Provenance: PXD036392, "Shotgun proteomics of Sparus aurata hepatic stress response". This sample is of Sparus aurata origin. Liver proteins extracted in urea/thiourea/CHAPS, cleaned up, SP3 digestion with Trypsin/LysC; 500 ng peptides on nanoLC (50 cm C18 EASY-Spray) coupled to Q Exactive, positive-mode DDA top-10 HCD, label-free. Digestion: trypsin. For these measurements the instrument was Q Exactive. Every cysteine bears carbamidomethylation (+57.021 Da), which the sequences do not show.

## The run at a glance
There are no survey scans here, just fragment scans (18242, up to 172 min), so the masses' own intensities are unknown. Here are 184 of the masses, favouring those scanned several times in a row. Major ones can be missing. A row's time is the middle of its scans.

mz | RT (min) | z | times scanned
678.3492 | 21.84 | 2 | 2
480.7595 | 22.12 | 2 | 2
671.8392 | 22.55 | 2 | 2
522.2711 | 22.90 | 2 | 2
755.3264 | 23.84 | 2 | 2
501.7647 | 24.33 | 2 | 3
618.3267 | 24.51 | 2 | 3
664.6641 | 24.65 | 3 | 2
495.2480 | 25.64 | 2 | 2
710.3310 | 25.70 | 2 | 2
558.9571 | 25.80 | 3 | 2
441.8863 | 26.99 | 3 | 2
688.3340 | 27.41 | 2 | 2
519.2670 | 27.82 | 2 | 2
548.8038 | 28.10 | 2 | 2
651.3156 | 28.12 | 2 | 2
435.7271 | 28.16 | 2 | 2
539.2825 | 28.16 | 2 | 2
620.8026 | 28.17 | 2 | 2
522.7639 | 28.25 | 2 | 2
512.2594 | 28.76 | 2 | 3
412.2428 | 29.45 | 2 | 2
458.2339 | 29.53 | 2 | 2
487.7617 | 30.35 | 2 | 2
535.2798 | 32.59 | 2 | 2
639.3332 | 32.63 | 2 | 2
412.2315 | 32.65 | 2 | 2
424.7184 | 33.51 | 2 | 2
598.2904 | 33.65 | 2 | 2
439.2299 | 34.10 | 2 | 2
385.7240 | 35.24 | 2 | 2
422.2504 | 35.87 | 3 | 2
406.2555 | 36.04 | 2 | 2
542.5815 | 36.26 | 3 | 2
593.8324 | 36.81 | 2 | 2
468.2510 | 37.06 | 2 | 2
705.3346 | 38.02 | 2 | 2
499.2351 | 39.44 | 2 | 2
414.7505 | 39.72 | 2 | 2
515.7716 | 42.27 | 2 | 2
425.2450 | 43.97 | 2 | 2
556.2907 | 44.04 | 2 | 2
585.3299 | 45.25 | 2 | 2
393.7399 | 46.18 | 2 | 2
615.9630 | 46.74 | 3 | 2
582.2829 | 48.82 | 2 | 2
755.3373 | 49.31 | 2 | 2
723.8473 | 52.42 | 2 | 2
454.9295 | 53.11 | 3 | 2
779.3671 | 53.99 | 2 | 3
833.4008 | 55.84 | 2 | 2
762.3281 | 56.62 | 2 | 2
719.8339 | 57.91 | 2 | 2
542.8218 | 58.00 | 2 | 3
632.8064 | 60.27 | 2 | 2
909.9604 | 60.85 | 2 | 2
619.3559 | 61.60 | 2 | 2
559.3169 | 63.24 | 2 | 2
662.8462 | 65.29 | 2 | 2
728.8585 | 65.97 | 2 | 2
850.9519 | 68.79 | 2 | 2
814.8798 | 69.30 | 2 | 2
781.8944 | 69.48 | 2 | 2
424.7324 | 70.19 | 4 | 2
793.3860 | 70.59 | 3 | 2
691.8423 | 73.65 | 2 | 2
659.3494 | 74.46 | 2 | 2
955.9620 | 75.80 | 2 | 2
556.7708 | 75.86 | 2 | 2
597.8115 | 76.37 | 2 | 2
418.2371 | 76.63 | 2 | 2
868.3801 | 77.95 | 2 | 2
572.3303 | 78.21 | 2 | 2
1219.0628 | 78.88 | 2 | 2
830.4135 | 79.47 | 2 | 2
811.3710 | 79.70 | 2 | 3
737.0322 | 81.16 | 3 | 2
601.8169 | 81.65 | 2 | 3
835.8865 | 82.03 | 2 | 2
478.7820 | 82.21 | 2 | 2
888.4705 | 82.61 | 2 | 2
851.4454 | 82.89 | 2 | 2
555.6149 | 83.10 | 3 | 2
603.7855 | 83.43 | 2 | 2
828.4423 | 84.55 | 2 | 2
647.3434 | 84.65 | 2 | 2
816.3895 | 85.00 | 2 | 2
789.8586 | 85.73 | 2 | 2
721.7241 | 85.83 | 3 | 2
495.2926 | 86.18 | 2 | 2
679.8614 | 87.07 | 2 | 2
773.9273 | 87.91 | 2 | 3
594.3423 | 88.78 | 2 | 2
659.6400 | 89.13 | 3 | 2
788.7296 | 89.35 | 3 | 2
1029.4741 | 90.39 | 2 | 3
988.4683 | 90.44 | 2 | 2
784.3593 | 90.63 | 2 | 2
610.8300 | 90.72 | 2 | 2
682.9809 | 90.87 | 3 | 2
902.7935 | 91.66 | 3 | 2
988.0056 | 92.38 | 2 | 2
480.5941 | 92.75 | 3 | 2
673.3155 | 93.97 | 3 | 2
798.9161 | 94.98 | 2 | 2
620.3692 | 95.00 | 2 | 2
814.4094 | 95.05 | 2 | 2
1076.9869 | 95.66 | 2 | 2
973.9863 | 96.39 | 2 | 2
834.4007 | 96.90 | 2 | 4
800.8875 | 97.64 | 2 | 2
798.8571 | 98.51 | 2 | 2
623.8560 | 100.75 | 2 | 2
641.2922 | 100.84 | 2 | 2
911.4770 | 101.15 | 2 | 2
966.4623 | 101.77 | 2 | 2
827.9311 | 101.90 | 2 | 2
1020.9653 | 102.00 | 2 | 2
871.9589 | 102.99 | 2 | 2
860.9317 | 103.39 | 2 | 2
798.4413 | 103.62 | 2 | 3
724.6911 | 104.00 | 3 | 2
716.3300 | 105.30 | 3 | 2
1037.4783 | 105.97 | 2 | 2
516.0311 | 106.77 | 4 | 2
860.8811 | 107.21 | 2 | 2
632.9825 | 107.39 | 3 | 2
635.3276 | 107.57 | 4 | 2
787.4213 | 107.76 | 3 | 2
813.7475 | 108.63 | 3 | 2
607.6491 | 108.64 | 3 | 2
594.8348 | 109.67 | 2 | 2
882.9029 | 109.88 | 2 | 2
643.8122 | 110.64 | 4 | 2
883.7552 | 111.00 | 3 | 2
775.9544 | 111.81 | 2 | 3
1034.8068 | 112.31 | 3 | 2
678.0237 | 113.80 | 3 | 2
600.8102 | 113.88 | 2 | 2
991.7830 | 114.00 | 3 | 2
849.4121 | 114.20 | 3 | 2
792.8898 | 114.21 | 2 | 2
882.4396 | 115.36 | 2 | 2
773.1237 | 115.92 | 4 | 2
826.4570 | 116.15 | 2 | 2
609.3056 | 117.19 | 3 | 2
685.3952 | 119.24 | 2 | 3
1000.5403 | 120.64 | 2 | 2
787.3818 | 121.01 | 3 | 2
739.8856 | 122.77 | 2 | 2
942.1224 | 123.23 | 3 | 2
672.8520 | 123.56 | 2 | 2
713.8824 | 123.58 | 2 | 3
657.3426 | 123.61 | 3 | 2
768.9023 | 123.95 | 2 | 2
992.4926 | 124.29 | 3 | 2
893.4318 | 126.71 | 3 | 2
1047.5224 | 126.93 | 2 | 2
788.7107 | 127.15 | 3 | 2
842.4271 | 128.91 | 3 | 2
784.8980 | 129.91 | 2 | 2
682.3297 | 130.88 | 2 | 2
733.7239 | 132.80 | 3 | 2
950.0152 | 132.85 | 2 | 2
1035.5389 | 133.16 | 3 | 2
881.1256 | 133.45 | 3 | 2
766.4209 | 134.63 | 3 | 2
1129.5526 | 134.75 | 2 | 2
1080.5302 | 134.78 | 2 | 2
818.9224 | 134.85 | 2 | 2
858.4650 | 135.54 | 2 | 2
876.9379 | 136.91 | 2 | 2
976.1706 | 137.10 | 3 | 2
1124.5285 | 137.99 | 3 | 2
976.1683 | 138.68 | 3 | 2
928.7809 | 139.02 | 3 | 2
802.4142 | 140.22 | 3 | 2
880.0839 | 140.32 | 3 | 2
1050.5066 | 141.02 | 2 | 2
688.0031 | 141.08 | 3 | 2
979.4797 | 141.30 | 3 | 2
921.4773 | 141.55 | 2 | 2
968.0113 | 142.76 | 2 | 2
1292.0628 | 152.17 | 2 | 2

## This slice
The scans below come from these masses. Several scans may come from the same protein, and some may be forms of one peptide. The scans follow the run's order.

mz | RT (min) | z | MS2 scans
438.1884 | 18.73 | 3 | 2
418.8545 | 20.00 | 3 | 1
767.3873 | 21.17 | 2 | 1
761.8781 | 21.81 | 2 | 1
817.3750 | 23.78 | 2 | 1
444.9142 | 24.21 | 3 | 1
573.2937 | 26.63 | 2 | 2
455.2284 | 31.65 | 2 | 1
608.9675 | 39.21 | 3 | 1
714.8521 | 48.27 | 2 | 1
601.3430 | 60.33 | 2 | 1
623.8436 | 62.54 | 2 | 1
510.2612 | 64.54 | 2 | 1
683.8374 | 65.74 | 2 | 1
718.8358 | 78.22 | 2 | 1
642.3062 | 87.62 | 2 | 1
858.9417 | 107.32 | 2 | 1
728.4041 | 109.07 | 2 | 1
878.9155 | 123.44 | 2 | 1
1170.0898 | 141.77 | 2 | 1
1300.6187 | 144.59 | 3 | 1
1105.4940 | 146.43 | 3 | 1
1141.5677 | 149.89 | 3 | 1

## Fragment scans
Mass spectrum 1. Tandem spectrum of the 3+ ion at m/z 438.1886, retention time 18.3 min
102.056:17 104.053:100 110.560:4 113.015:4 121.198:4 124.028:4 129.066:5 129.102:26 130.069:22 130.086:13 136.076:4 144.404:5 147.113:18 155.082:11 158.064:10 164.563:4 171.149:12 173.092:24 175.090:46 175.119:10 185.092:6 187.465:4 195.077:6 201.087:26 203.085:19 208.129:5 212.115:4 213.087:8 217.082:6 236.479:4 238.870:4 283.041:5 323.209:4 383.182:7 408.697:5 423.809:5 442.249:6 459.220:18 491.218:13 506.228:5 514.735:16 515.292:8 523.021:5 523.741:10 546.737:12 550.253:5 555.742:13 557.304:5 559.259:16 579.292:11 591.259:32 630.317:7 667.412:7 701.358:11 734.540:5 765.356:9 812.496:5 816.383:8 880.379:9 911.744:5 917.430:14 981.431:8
Putative peptide: MAETDADRM(+15.99)EK, 99%
Protein: Lysozyme g (lys, B2RFG5)
What each peak is: 102.056 = imm. E, 104.053 = imm. M, 129.102 = y1-H2O, 130.069 = y2-NH3 2+, 130.086 = y1-NH3, 147.113 = y1, 173.092 = int AE-CO, 175.090 = a2, 201.087 = int AE, 203.085 = b2, 217.082 = int TD, 383.182 = y6 2+, 459.220 = y8-CH4SO 2+, 491.218 = y8 2+, 515.292 = y4-CH4SO, 523.741 = y9-CH4SO 2+, 546.737 = y9-H2O 2+, 555.742 = y9 2+, 559.259 = y10-CH4SO 2+, 579.292 = y4, 591.259 = y10 2+, 630.317 = y5-CH4SO, 701.358 = y6-CH4SO, 765.356 = y6, 816.383 = y7-CH4SO, 880.379 = y7, 917.430 = y8-CH4SO, 981.431 = y8

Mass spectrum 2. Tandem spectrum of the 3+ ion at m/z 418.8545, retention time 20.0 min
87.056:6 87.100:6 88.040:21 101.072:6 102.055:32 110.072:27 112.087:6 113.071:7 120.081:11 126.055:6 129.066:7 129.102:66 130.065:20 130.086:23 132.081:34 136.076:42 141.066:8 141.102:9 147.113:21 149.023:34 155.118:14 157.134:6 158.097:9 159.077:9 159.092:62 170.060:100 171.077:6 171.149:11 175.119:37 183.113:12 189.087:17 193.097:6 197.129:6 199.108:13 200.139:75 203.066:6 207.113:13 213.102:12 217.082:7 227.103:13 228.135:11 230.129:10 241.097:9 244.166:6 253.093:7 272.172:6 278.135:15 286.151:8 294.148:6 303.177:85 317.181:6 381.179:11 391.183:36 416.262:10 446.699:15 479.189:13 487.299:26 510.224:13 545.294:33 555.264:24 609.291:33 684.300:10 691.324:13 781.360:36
Putative peptide: WASEPEHDQR, 99%
Protein: Cytochrome c1, heme protein, mitochondrial (Cyc1, A0A0F6MX22)
What each peak is: 88.040 = imm. D, 101.072 = imm. Q, 102.055 = imm. E, 110.072 = imm. H, 112.087 = imm. R-NH3, 159.092 = imm. W, 175.119 = y1, 230.129 = a2, 278.135 = y4 2+, 286.151 = y2-NH3, 303.177 = y2, 391.183 = y6 2+, 446.699 = y7-H2O 2+, 479.189 = int PEHD, 555.264 = y4, 684.300 = y5, 781.360 = y6

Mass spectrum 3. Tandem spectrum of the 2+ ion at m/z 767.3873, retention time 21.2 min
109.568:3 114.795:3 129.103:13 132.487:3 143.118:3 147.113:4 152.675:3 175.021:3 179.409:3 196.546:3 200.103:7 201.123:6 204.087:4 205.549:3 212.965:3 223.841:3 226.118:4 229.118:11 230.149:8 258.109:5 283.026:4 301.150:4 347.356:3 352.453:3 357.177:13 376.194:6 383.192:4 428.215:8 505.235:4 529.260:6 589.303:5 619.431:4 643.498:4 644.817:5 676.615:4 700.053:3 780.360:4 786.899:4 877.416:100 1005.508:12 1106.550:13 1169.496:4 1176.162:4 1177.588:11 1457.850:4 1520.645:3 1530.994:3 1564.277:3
Putative peptide: VEQATKPQFESGGR, 99%
Protein: RNA binding motif protein X-linked (rbmx, A0A671UZJ1)
What each peak is: 200.103 = int QA, 201.123 = a2, 226.118 = int PQ, 229.118 = b2, 230.149 = int TK, 258.109 = int EQ, 301.150 = int QAT, 357.177 = b3, 376.194 = y4, 428.215 = b4, 505.235 = y5, 529.260 = b5, 589.303 = y11 2+, 644.817 = y12-NH3 2+, 780.360 = y7, 877.416 = y8, 1005.508 = y9, 1106.550 = y10, 1177.588 = y11

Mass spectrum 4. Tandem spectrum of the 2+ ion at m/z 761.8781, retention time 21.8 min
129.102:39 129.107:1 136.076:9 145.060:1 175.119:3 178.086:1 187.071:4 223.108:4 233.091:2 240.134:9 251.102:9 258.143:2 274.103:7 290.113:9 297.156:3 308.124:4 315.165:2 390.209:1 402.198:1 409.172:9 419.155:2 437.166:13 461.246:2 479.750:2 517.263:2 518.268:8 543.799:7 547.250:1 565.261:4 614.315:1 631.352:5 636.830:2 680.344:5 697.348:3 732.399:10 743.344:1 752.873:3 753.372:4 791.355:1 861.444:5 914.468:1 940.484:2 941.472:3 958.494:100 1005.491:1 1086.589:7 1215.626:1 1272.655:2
Putative peptide: YSGEKPETLGANTR, 99%
Protein: a variant or close relative of UDP-glucuronosyltransferase (LOC115582280, A0A671U3P6)
What each peak is: 136.076 = imm. Y, 145.060 = int SG, 175.119 = y1, 187.071 = int GE, 223.108 = a2, 233.091 = b2-H2O, 240.134 = int EK-H2O, 251.102 = b2, 258.143 = int EK, 274.103 = int SGE, 290.113 = b3-H2O, 297.156 = int GEK-H2O, 308.124 = b3, 315.165 = int GEK, 390.209 = y3, 402.198 = int SGEK, 409.172 = a4, 419.155 = b4-H2O, 437.166 = b4, 461.246 = y4, 479.750 = y9 2+, 518.268 = y5, 543.799 = y10 2+, 547.250 = b5-H2O, 565.261 = b5, 631.352 = y6, 636.830 = y12 2+, 680.344 = y13 2+, 732.399 = y7, 752.873 = precursor-H2O 2+, 753.372 = precursor-H2O 2+ isotope, 791.355 = b7, 861.444 = y8, 940.484 = y9-H2O, 941.472 = y9-NH3, 958.494 = y9, 1005.491 = b9, 1086.589 = y10, 1215.626 = y11, 1272.655 = y12

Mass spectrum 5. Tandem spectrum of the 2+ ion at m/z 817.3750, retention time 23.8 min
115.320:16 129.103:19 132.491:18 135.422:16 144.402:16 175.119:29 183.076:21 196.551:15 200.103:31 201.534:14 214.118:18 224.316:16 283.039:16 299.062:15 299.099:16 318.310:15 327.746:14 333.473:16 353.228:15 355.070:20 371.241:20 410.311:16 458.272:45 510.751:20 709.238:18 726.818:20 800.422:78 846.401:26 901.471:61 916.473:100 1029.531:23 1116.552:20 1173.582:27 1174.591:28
Putative peptide: SGGDGSGSQTGGEVSPVR, 90%
Protein: Immunoglobulin superfamily, member 8 (igsf8, A0A671Y7N6)
What each peak is: 175.119 = y1, 299.099 = b4-H2O, 353.228 = y3-H2O, 371.241 = y3, 458.272 = y4, 800.422 = y8, 901.471 = y9, 1029.531 = y10, 1116.552 = y11, 1173.582 = y12, 1174.591 = y12 isotope

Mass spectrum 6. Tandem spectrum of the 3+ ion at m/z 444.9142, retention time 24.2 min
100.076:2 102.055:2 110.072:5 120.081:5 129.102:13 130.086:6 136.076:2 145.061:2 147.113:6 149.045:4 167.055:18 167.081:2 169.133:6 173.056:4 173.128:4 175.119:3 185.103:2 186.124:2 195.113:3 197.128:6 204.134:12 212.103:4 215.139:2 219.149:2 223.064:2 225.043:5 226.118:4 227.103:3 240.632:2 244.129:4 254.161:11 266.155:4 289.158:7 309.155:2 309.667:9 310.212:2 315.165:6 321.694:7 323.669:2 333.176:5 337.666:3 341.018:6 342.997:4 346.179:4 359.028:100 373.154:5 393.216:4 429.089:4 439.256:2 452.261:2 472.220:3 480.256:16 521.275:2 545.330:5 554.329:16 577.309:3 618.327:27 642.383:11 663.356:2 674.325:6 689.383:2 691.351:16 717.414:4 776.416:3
Putative peptide: PRPEPNPVIEGK, 99%
Protein: NADH dehydrogenase [ubiquinone] 1 alpha subcomplex subunit 8 (NDUFA8, A0A671XTE8)
What each peak is: 102.055 = imm. E, 129.102 = y1-H2O, 130.086 = y1-NH3, 147.113 = y1, 186.124 = y2-H2O, 204.134 = y2, 240.632 = b4 2+, 254.161 = b2, 289.158 = b5 2+, 309.155 = int PNP, 310.212 = int PVI, 315.165 = y3-H2O, 321.694 = y6 2+, 333.176 = y3, 337.666 = b6-NH3 2+, 346.179 = b6 2+, 439.256 = int PVIE, 452.261 = a4, 480.256 = b4, 545.330 = y5, 577.309 = b5, 642.383 = y6, 663.356 = a6, 674.325 = b6-NH3, 691.351 = b6

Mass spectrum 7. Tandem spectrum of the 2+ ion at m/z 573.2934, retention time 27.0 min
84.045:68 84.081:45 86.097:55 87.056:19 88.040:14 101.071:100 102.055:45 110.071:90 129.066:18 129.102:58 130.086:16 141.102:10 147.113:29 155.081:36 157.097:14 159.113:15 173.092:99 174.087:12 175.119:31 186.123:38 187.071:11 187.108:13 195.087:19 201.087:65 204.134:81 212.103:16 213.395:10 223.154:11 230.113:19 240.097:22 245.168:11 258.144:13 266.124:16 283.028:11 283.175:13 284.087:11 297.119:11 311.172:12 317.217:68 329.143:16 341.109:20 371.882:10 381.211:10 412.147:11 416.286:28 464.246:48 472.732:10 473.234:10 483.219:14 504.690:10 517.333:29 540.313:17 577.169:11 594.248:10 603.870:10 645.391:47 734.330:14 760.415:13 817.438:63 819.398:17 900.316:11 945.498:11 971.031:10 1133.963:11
Putative peptide: AEQGDGATVLGK, 99%
Protein: Dimethylglycine dehydrogenase, mitochondrial (DMGDH, A0A671VKX2)
What each peak is: 84.045 = imm. E-H2O, 84.081 = imm. K-NH3, 86.097 = imm. L/I, 88.040 = imm. D, 101.071 = imm. Q, 102.055 = imm. E, 129.102 = y1-H2O, 130.086 = y1-NH3, 147.113 = y1, 173.092 = a2, 186.123 = y2-H2O, 187.108 = y2-NH3, 201.087 = b2, 204.134 = y2, 212.103 = int GAT-H2O, 230.113 = int GAT, 317.217 = y3, 329.143 = b3, 416.286 = y4, 464.246 = y10-H2O 2+, 517.333 = y5, 645.391 = y7, 760.415 = y8, 817.438 = y9, 945.498 = y10

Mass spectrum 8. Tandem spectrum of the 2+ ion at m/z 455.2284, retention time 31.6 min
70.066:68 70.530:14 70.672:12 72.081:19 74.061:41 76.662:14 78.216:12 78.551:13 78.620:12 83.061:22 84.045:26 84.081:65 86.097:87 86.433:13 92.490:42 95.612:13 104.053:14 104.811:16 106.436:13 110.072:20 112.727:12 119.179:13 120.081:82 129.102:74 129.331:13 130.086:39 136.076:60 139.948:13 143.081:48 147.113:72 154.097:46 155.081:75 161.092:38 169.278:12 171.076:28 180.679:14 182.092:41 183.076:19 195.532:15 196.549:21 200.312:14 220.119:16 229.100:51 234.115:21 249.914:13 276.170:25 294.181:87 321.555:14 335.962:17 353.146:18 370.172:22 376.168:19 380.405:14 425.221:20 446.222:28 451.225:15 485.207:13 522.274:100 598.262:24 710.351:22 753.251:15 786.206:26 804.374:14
Putative peptide: QASTPMFK, 90%
Protein: Serine hydroxymethyltransferase (SHMT2, A0A671VP96)
What each peak is: 70.066 = imm. P, 74.061 = imm. T, 84.045 = imm. Q-NH3, 84.081 = imm. K-NH3, 104.053 = imm. M, 120.081 = imm. F, 129.102 = y1-H2O, 130.086 = y1-NH3, 147.113 = y1, 182.092 = b2-H2O, 183.076 = b2-NH3, 276.170 = y2-H2O, 294.181 = y2, 370.172 = b4-H2O, 376.168 = int PMF, 425.221 = y3, 446.222 = precursor-H2O 2+, 522.274 = y4, 598.262 = b6-H2O, 710.351 = y6

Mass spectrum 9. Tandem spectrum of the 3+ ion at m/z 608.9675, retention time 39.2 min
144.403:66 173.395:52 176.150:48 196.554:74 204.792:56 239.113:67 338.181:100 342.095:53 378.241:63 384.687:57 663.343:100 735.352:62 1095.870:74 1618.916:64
Putative peptide: HETITEGGVTHPIDYR, 60%
Protein: Vesicle amine transport 1 (VAT1, A0A671W5S6), if the peptide is right
What each peak is: 239.113 = a2, 338.181 = y2, 384.687 = b7 2+, 663.343 = y5, 735.352 = b14-H2O 2+

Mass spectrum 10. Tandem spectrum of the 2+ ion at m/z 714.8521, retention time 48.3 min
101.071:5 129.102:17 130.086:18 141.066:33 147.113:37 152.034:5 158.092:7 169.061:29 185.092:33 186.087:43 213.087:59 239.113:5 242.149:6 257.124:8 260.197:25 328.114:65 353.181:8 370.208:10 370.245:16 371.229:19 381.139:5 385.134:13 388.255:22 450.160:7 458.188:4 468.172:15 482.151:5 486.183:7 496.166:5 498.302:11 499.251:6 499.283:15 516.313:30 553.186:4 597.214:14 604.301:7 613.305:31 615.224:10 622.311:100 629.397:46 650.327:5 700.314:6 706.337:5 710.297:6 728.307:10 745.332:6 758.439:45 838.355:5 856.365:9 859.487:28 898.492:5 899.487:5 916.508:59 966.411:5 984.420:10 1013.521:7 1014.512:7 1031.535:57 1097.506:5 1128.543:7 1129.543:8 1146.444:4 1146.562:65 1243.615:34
Putative peptide: ANPDDGTELQQLK, 99%
Protein: Solute carrier family 2 member 2 (SLC2A2, A0A671YTL9)
What each peak is: 101.071 = imm. Q, 129.102 = y1-H2O, 130.086 = y1-NH3, 147.113 = y1, 158.092 = a2, 169.061 = b2-NH3, 185.092 = int PD-CO, 186.087 = b2, 213.087 = int PD, 242.149 = int LQ, 257.124 = int QQ, 260.197 = y2, 328.114 = int PDD, 370.208 = int LQQ, 370.245 = y3-H2O, 371.229 = y3-NH3, 381.139 = b4-NH3, 385.134 = int PDDG, 388.255 = y3, 486.183 = int PDDGT, 496.166 = b5-NH3, 498.302 = y4-H2O, 499.251 = int ELQQ, 499.283 = y4-NH3, 516.313 = y4, 553.186 = b6-NH3, 613.305 = y11-H2O 2+, 615.224 = int PDDGTE, 622.311 = y11 2+, 629.397 = y5, 706.337 = precursor-NH3 2+, 758.439 = y6, 859.487 = y7, 898.492 = y8-H2O, 899.487 = y8-NH3, 916.508 = y8, 1013.521 = y9-H2O, 1014.512 = y9-NH3, 1031.535 = y9, 1128.543 = y10-H2O, 1129.543 = y10-NH3, 1146.562 = y10, 1243.615 = y11

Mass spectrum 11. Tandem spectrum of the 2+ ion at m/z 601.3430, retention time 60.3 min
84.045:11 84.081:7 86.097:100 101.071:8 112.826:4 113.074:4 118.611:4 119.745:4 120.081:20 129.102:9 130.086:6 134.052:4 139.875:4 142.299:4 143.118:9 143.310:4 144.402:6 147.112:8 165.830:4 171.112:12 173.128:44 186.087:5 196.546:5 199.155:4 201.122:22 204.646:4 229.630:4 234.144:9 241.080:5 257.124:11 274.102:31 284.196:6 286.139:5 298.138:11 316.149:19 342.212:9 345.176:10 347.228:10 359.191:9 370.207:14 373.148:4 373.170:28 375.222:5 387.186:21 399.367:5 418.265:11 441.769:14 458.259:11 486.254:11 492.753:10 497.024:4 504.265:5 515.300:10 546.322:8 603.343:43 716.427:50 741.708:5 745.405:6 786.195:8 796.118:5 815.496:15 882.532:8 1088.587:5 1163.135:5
Putative peptide: ISDAVIGGAALSK, 99%
Protein: Thymidine phosphorylase (TYMP, A0A671W724)
What each peak is: 84.081 = imm. K-NH3, 86.097 = imm. L/I, 129.102 = y1-H2O, 130.086 = y1-NH3, 143.118 = int AV-CO, 147.112 = y1, 171.112 = int AV, 173.128 = a2, 186.087 = int GGA, 201.122 = b2, 234.144 = y2, 257.124 = int GGAA, 274.102 = int SDA, 284.196 = int AVI, 286.139 = int DAV, 298.138 = b3-H2O, 316.149 = b3, 347.228 = y3, 359.191 = a4, 373.170 = int SDAV, 387.186 = b4, 418.265 = y4, 458.259 = a5, 486.254 = b5, 546.322 = y6, 603.343 = y7, 716.427 = y8, 815.496 = y9, 1088.587 = y12

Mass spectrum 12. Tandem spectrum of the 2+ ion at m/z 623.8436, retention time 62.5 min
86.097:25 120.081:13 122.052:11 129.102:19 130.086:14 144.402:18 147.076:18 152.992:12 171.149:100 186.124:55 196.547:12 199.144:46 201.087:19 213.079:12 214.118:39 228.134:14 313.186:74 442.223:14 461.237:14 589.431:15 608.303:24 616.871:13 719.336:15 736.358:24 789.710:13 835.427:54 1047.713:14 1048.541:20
Putative peptide: VVNVVQFEANK, 99%
Protein: Glycine--tRNA ligase (GARS1, A0A671WEN4)
What each peak is: 120.081 = imm. F, 129.102 = y1-H2O, 130.086 = y1-NH3, 171.149 = a2, 186.124 = int VN-CO, 199.144 = b2, 201.087 = int EA, 214.118 = int VN, 228.134 = int VQ, 313.186 = b3, 461.237 = y4, 608.303 = y5, 719.336 = y6-NH3, 736.358 = y6, 835.427 = y7, 1048.541 = y9

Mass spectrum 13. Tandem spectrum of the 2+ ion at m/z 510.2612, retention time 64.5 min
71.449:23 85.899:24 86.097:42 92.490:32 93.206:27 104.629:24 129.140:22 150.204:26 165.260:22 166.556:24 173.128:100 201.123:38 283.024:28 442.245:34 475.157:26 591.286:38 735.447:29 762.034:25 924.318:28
Putative peptide: SLEVWTER, 90%
Protein: Solute carrier family 2 member 2 (SLC2A2, A0A671YTL9)
What each peak is: 86.097 = imm. L/I, 173.128 = a2, 201.123 = b2, 591.286 = y4

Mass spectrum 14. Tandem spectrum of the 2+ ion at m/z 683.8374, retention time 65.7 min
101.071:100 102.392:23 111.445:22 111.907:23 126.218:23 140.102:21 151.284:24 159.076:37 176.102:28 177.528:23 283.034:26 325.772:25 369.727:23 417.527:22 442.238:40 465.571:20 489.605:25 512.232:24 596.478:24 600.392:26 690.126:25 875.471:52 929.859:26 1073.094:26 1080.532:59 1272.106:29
Putative peptide: TGQPMINIYSDK, 75%
Protein: TAF15 RNA polymerase II, TATA box binding protein (TBP)-associated factor (taf15, A0A671WAD5), if the peptide is right
What each peak is: 101.071 = imm. Q, 159.076 = b2, 512.232 = y4, 1080.532 = y9

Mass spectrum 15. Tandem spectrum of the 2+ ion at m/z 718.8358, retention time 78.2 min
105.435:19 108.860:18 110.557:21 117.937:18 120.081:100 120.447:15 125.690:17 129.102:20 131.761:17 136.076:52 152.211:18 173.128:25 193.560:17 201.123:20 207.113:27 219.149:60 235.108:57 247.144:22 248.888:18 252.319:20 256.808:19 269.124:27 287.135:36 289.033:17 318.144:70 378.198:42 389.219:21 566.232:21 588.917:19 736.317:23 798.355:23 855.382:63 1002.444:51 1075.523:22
Putative peptide: YATVFGSEGFSSGK, 90%
Protein: a variant or close relative of Tripartite motif containing 35-12 (A0A671WMY2)
What each peak is: 120.081 = imm. F, 129.102 = y1-H2O, 136.076 = imm. Y, 173.128 = int TV-CO, 201.123 = int TV, 207.113 = a2, 219.149 = int VF-CO, 235.108 = b2, 247.144 = int VF, 318.144 = b3-H2O, 378.198 = y4, 798.355 = y8, 855.382 = b8, 1002.444 = y10

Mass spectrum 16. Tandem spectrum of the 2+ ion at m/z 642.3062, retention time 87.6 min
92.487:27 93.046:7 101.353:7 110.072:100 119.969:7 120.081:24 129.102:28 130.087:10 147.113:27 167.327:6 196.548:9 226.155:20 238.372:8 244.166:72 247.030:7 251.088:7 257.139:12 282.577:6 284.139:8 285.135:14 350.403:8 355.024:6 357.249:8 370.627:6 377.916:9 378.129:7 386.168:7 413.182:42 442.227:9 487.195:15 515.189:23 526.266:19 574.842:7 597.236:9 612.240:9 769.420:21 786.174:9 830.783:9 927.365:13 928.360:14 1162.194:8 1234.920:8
Putative peptide: DDFHPWEIPK, 99%
Protein: Ependymin-1-like (LOC115588969, A0A671XUL0)
What each peak is: 110.072 = imm. H, 120.081 = imm. F, 129.102 = y1-H2O, 130.087 = y1-NH3, 147.113 = y1, 226.155 = y2-H2O, 244.166 = y2, 257.139 = int FH-CO, 284.139 = int PW, 285.135 = int FH, 357.249 = y3, 378.129 = b3, 413.182 = int PWE, 487.195 = a4, 515.189 = b4, 526.266 = int PWEI, 612.240 = b5, 769.420 = y6, 927.365 = b7, 928.360 = b7 isotope

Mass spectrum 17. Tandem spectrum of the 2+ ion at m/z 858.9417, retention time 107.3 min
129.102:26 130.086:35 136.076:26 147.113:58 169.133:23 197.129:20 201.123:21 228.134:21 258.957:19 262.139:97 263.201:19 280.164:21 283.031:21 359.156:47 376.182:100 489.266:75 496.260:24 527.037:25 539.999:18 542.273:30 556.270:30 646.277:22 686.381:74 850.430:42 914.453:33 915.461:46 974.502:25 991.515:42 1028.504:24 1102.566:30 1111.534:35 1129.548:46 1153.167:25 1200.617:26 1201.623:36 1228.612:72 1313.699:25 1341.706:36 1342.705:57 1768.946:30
Putative peptide: TEDLRDAINTVINDK, 99%
Protein: a variant or close relative of UDP-glucuronosyltransferase (LOC115582280, A0A671U3P6)
What each peak is: 129.102 = y1-H2O, 130.086 = y1-NH3, 147.113 = y1, 201.123 = int TV, 228.134 = int IN, 262.139 = y2, 359.156 = y3-NH3, 376.182 = y3, 489.266 = y4, 556.270 = b10-H2O 2+, 686.381 = y12 2+, 850.430 = precursor-NH3 2+, 914.453 = b8, 1028.504 = b9, 1102.566 = y10, 1111.534 = b10-H2O, 1129.548 = b10, 1200.617 = a11, 1201.623 = a11 isotope, 1228.612 = b11, 1313.699 = a12, 1341.706 = b12, 1342.705 = b12 isotope

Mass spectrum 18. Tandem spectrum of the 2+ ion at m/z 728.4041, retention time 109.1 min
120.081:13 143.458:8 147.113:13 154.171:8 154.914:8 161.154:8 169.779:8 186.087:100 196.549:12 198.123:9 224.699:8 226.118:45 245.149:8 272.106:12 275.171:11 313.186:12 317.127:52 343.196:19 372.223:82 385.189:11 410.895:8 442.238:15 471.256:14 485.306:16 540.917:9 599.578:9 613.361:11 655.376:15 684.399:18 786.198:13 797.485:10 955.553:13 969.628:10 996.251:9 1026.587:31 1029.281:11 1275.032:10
Putative peptide: ANMIASALAQIPQK, 99%
Protein: UDP-glucuronosyltransferase (LOC115582280, A0A671U3P6)
What each peak is: 147.113 = y1, 186.087 = b2, 198.123 = int PQ-CO, 226.118 = int PQ, 275.171 = y2, 313.186 = int LAQ, 317.127 = b3, 343.196 = int IASA, 372.223 = y3, 485.306 = y4, 613.361 = y5, 684.399 = y6, 797.485 = y7, 955.553 = y9, 1026.587 = y10

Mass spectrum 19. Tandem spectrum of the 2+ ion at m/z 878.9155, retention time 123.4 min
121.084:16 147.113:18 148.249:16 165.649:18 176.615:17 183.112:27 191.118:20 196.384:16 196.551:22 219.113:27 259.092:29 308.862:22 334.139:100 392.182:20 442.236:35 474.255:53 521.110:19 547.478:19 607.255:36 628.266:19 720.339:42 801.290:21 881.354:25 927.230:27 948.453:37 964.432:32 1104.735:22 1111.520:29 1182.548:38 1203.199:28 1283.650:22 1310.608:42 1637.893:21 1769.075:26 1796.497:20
Putative peptide: FADLGAAYEVLSDEEK, 99%
Protein: DnaJ homolog subfamily B member 11 (DNAJB11, A0A671YFW7)
What each peak is: 147.113 = y1, 191.118 = a2, 219.113 = b2, 334.139 = b3, 392.182 = int YEV, 607.255 = y5, 720.339 = y6, 948.453 = y8, 1111.520 = y9, 1182.548 = y10, 1310.608 = y12

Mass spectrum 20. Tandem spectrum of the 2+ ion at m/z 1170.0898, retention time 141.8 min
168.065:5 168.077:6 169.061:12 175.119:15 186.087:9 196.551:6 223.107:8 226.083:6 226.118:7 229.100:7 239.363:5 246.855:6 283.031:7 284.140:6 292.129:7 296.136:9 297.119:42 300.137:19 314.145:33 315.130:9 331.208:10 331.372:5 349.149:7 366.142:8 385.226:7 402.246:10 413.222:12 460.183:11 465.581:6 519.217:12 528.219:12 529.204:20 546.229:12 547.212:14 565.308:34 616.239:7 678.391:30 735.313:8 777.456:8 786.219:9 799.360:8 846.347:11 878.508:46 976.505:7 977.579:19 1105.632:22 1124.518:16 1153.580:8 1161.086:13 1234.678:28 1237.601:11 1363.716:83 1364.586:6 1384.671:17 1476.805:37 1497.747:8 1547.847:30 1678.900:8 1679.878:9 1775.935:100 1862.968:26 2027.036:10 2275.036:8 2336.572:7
Putative peptide: QGQYSPMAIEEQVTVIYAGVR, 99%
Protein: ATP synthase subunit alpha (ATP5F1A, A0A671TQ15)
What each peak is: 168.077 = b2-H2O, 169.061 = b2-NH3, 175.119 = y1, 186.087 = b2, 229.100 = int PM, 292.129 = int QY, 296.136 = b3-H2O, 297.119 = b3-NH3, 300.137 = int PMA, 314.145 = b3, 331.208 = y3, 349.149 = int GQY, 402.246 = y4, 413.222 = int PMAI, 460.183 = b4-NH3, 546.229 = b5-H2O, 547.212 = b5-NH3, 565.308 = y5, 678.391 = y6, 777.456 = y7, 846.347 = b8-NH3, 878.508 = y8, 977.579 = y9, 1105.632 = y10, 1161.086 = precursor-H2O 2+, 1234.678 = y11, 1363.716 = y12, 1476.805 = y13, 1547.847 = y14, 1775.935 = y16, 1862.968 = y17

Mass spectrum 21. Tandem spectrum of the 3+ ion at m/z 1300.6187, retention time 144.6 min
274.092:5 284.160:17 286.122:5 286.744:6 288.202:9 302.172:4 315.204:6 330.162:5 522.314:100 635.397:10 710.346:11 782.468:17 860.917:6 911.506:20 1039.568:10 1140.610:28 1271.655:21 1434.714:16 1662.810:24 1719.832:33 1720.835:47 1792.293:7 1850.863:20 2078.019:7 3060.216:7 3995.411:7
Putative peptide: STLQNTTTEGMQTTLNTNLMGPMYMTQEFLPHLR, 90%
Protein: C-factor-like (LOC115575887, A0A671YXL5)
What each peak is: 284.160 = b3-H2O, 286.122 = int MGP, 288.202 = y2, 302.172 = b3, 522.314 = y4, 635.397 = y5, 782.468 = y6, 911.506 = y7, 1039.568 = y8, 1140.610 = y9, 1271.655 = y10, 1434.714 = y11, 1662.810 = y13, 1719.832 = y14, 1720.835 = y14 isotope, 1850.863 = y15, 2078.019 = y17

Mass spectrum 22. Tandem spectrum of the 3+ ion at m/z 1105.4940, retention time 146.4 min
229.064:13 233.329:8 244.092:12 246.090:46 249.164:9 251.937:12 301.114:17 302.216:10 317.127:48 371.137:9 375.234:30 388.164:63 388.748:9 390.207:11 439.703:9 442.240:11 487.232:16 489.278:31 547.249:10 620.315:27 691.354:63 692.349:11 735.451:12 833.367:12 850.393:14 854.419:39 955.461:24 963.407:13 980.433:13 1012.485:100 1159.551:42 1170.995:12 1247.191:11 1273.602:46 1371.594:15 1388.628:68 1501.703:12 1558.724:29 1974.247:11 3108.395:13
Putative peptide: NMAAVYQAMM(+15.99)EAGQDQGIDNFGTYAMNSLR with an M+1 precursor, 80%; else NMAAVYQAM(+15.99)MEAGQDQGIDNFGTYAMNSLR with an M+1 precursor, 5%
Same sequence; the site is what is uncertain.
Protein: Dimethylglycine dehydrogenase, mitochondrial (DMGDH, A0A671VKX2)
What each peak is (first sequence): 229.064 = b2-NH3, 244.092 = int QD, 246.090 = b2, 301.114 = int GQD, 317.127 = b3, 371.137 = b4-NH3, 375.234 = y3, 388.164 = b4, 487.232 = b5, 489.278 = y4, 620.315 = y5, 691.354 = y6, 854.419 = y7, 955.461 = y8, 963.407 = b9-NH3, 980.433 = b9, 1012.485 = y9, 1159.551 = y10, 1273.602 = y11, 1371.594 = y12-NH3, 1388.628 = y12, 1501.703 = y13, 1558.724 = y14

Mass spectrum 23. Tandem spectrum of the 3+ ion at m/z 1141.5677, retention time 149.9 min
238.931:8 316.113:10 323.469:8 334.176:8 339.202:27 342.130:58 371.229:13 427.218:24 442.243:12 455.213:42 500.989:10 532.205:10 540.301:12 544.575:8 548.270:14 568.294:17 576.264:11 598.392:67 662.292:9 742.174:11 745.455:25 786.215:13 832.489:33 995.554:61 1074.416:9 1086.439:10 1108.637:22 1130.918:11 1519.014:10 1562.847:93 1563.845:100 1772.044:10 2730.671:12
Putative peptide: EGEFISMGVYAAGNTYGIPEDLIYSFPIQIK, 90%
Protein: Malate dehydrogenase (MDH1, A0A671TE49)
What each peak is: 316.113 = b3, 334.176 = int VYA, 339.202 = int PIQ, 342.130 = int PED, 371.229 = y3-NH3, 455.213 = int IPED, 548.270 = a5, 568.294 = int PEDLI, 576.264 = b5, 598.392 = y5, 745.455 = y6, 832.489 = y7, 995.554 = y8, 1108.637 = y9, 1562.847 = y13, 1563.845 = y13 isotope

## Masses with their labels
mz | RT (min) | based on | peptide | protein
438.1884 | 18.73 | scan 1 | MAETDADRM(+15.99)EK | lys
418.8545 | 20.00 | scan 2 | WASEPEHDQR | Cyc1
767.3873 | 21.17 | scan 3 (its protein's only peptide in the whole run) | VEQATKPQFESGGR | rbmx (rests on one peptide)
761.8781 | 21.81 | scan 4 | YSGEKPETLGANTR | a variant or close relative of UDP-glucuronosyltransferase (A0A671U3P6)
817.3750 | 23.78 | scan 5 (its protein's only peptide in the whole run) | SGGDGSGSQTGGEVSPVR | igsf8 (rests on one peptide)
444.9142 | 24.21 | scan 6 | PRPEPNPVIEGK | NDUFA8
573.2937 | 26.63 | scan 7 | AEQGDGATVLGK | DMGDH
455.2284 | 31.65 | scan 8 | QASTPMFK | SHMT2
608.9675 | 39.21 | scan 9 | HETITEGGVTHPIDYR (uncertain) | VAT1, if the peptide is right
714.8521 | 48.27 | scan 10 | ANPDDGTELQQLK | SLC2A2
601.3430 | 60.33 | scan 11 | ISDAVIGGAALSK | TYMP
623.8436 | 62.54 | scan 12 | VVNVVQFEANK | GARS1
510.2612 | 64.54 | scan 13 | SLEVWTER | SLC2A2
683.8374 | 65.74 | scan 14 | TGQPMINIYSDK (uncertain) | taf15, if the peptide is right
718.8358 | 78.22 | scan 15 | YATVFGSEGFSSGK | a variant or close relative of Tripartite motif containing 35-12 (A0A671WMY2)
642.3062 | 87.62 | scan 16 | DDFHPWEIPK | Ependymin-1-like (A0A671XUL0)
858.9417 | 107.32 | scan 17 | TEDLRDAINTVINDK | a variant or close relative of UDP-glucuronosyltransferase (A0A671U3P6)
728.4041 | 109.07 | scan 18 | ANMIASALAQIPQK | UDP-glucuronosyltransferase (A0A671U3P6)
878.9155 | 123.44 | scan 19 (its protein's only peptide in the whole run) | FADLGAAYEVLSDEEK | DNAJB11 (rests on one peptide)
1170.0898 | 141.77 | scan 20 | QGQYSPMAIEEQVTVIYAGVR | ATP5F1A
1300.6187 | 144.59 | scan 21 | STLQNTTTEGMQTTLNTNLMGPMYMTQEFLPHLR | C-factor-like (A0A671YXL5)
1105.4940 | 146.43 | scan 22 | NMAAVYQAMM(+15.99)EAGQDQGIDNFGTYAMNSLR with an M+1 precursor (site uncertain) | DMGDH
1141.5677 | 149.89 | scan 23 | EGEFISMGVYAAGNTYGIPEDLIYSFPIQIK | MDH1

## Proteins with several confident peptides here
- Scans 4, 17 and 18: 3 peptides of UDP-glucuronosyltransferase (LOC115582280, A0A671U3P6) or of its close relatives.
- Scans 7 and 22: 2 peptides of Dimethylglycine dehydrogenase, mitochondrial (DMGDH, A0A671VKX2). These scans cover residues 38-49 and 695-724 of its 870 residues.
- Scans 10 and 13: 2 peptides of Solute carrier family 2 member 2 (SLC2A2, A0A671YTL9). These scans cover residues 66-73 and 509-521 of its 526 residues.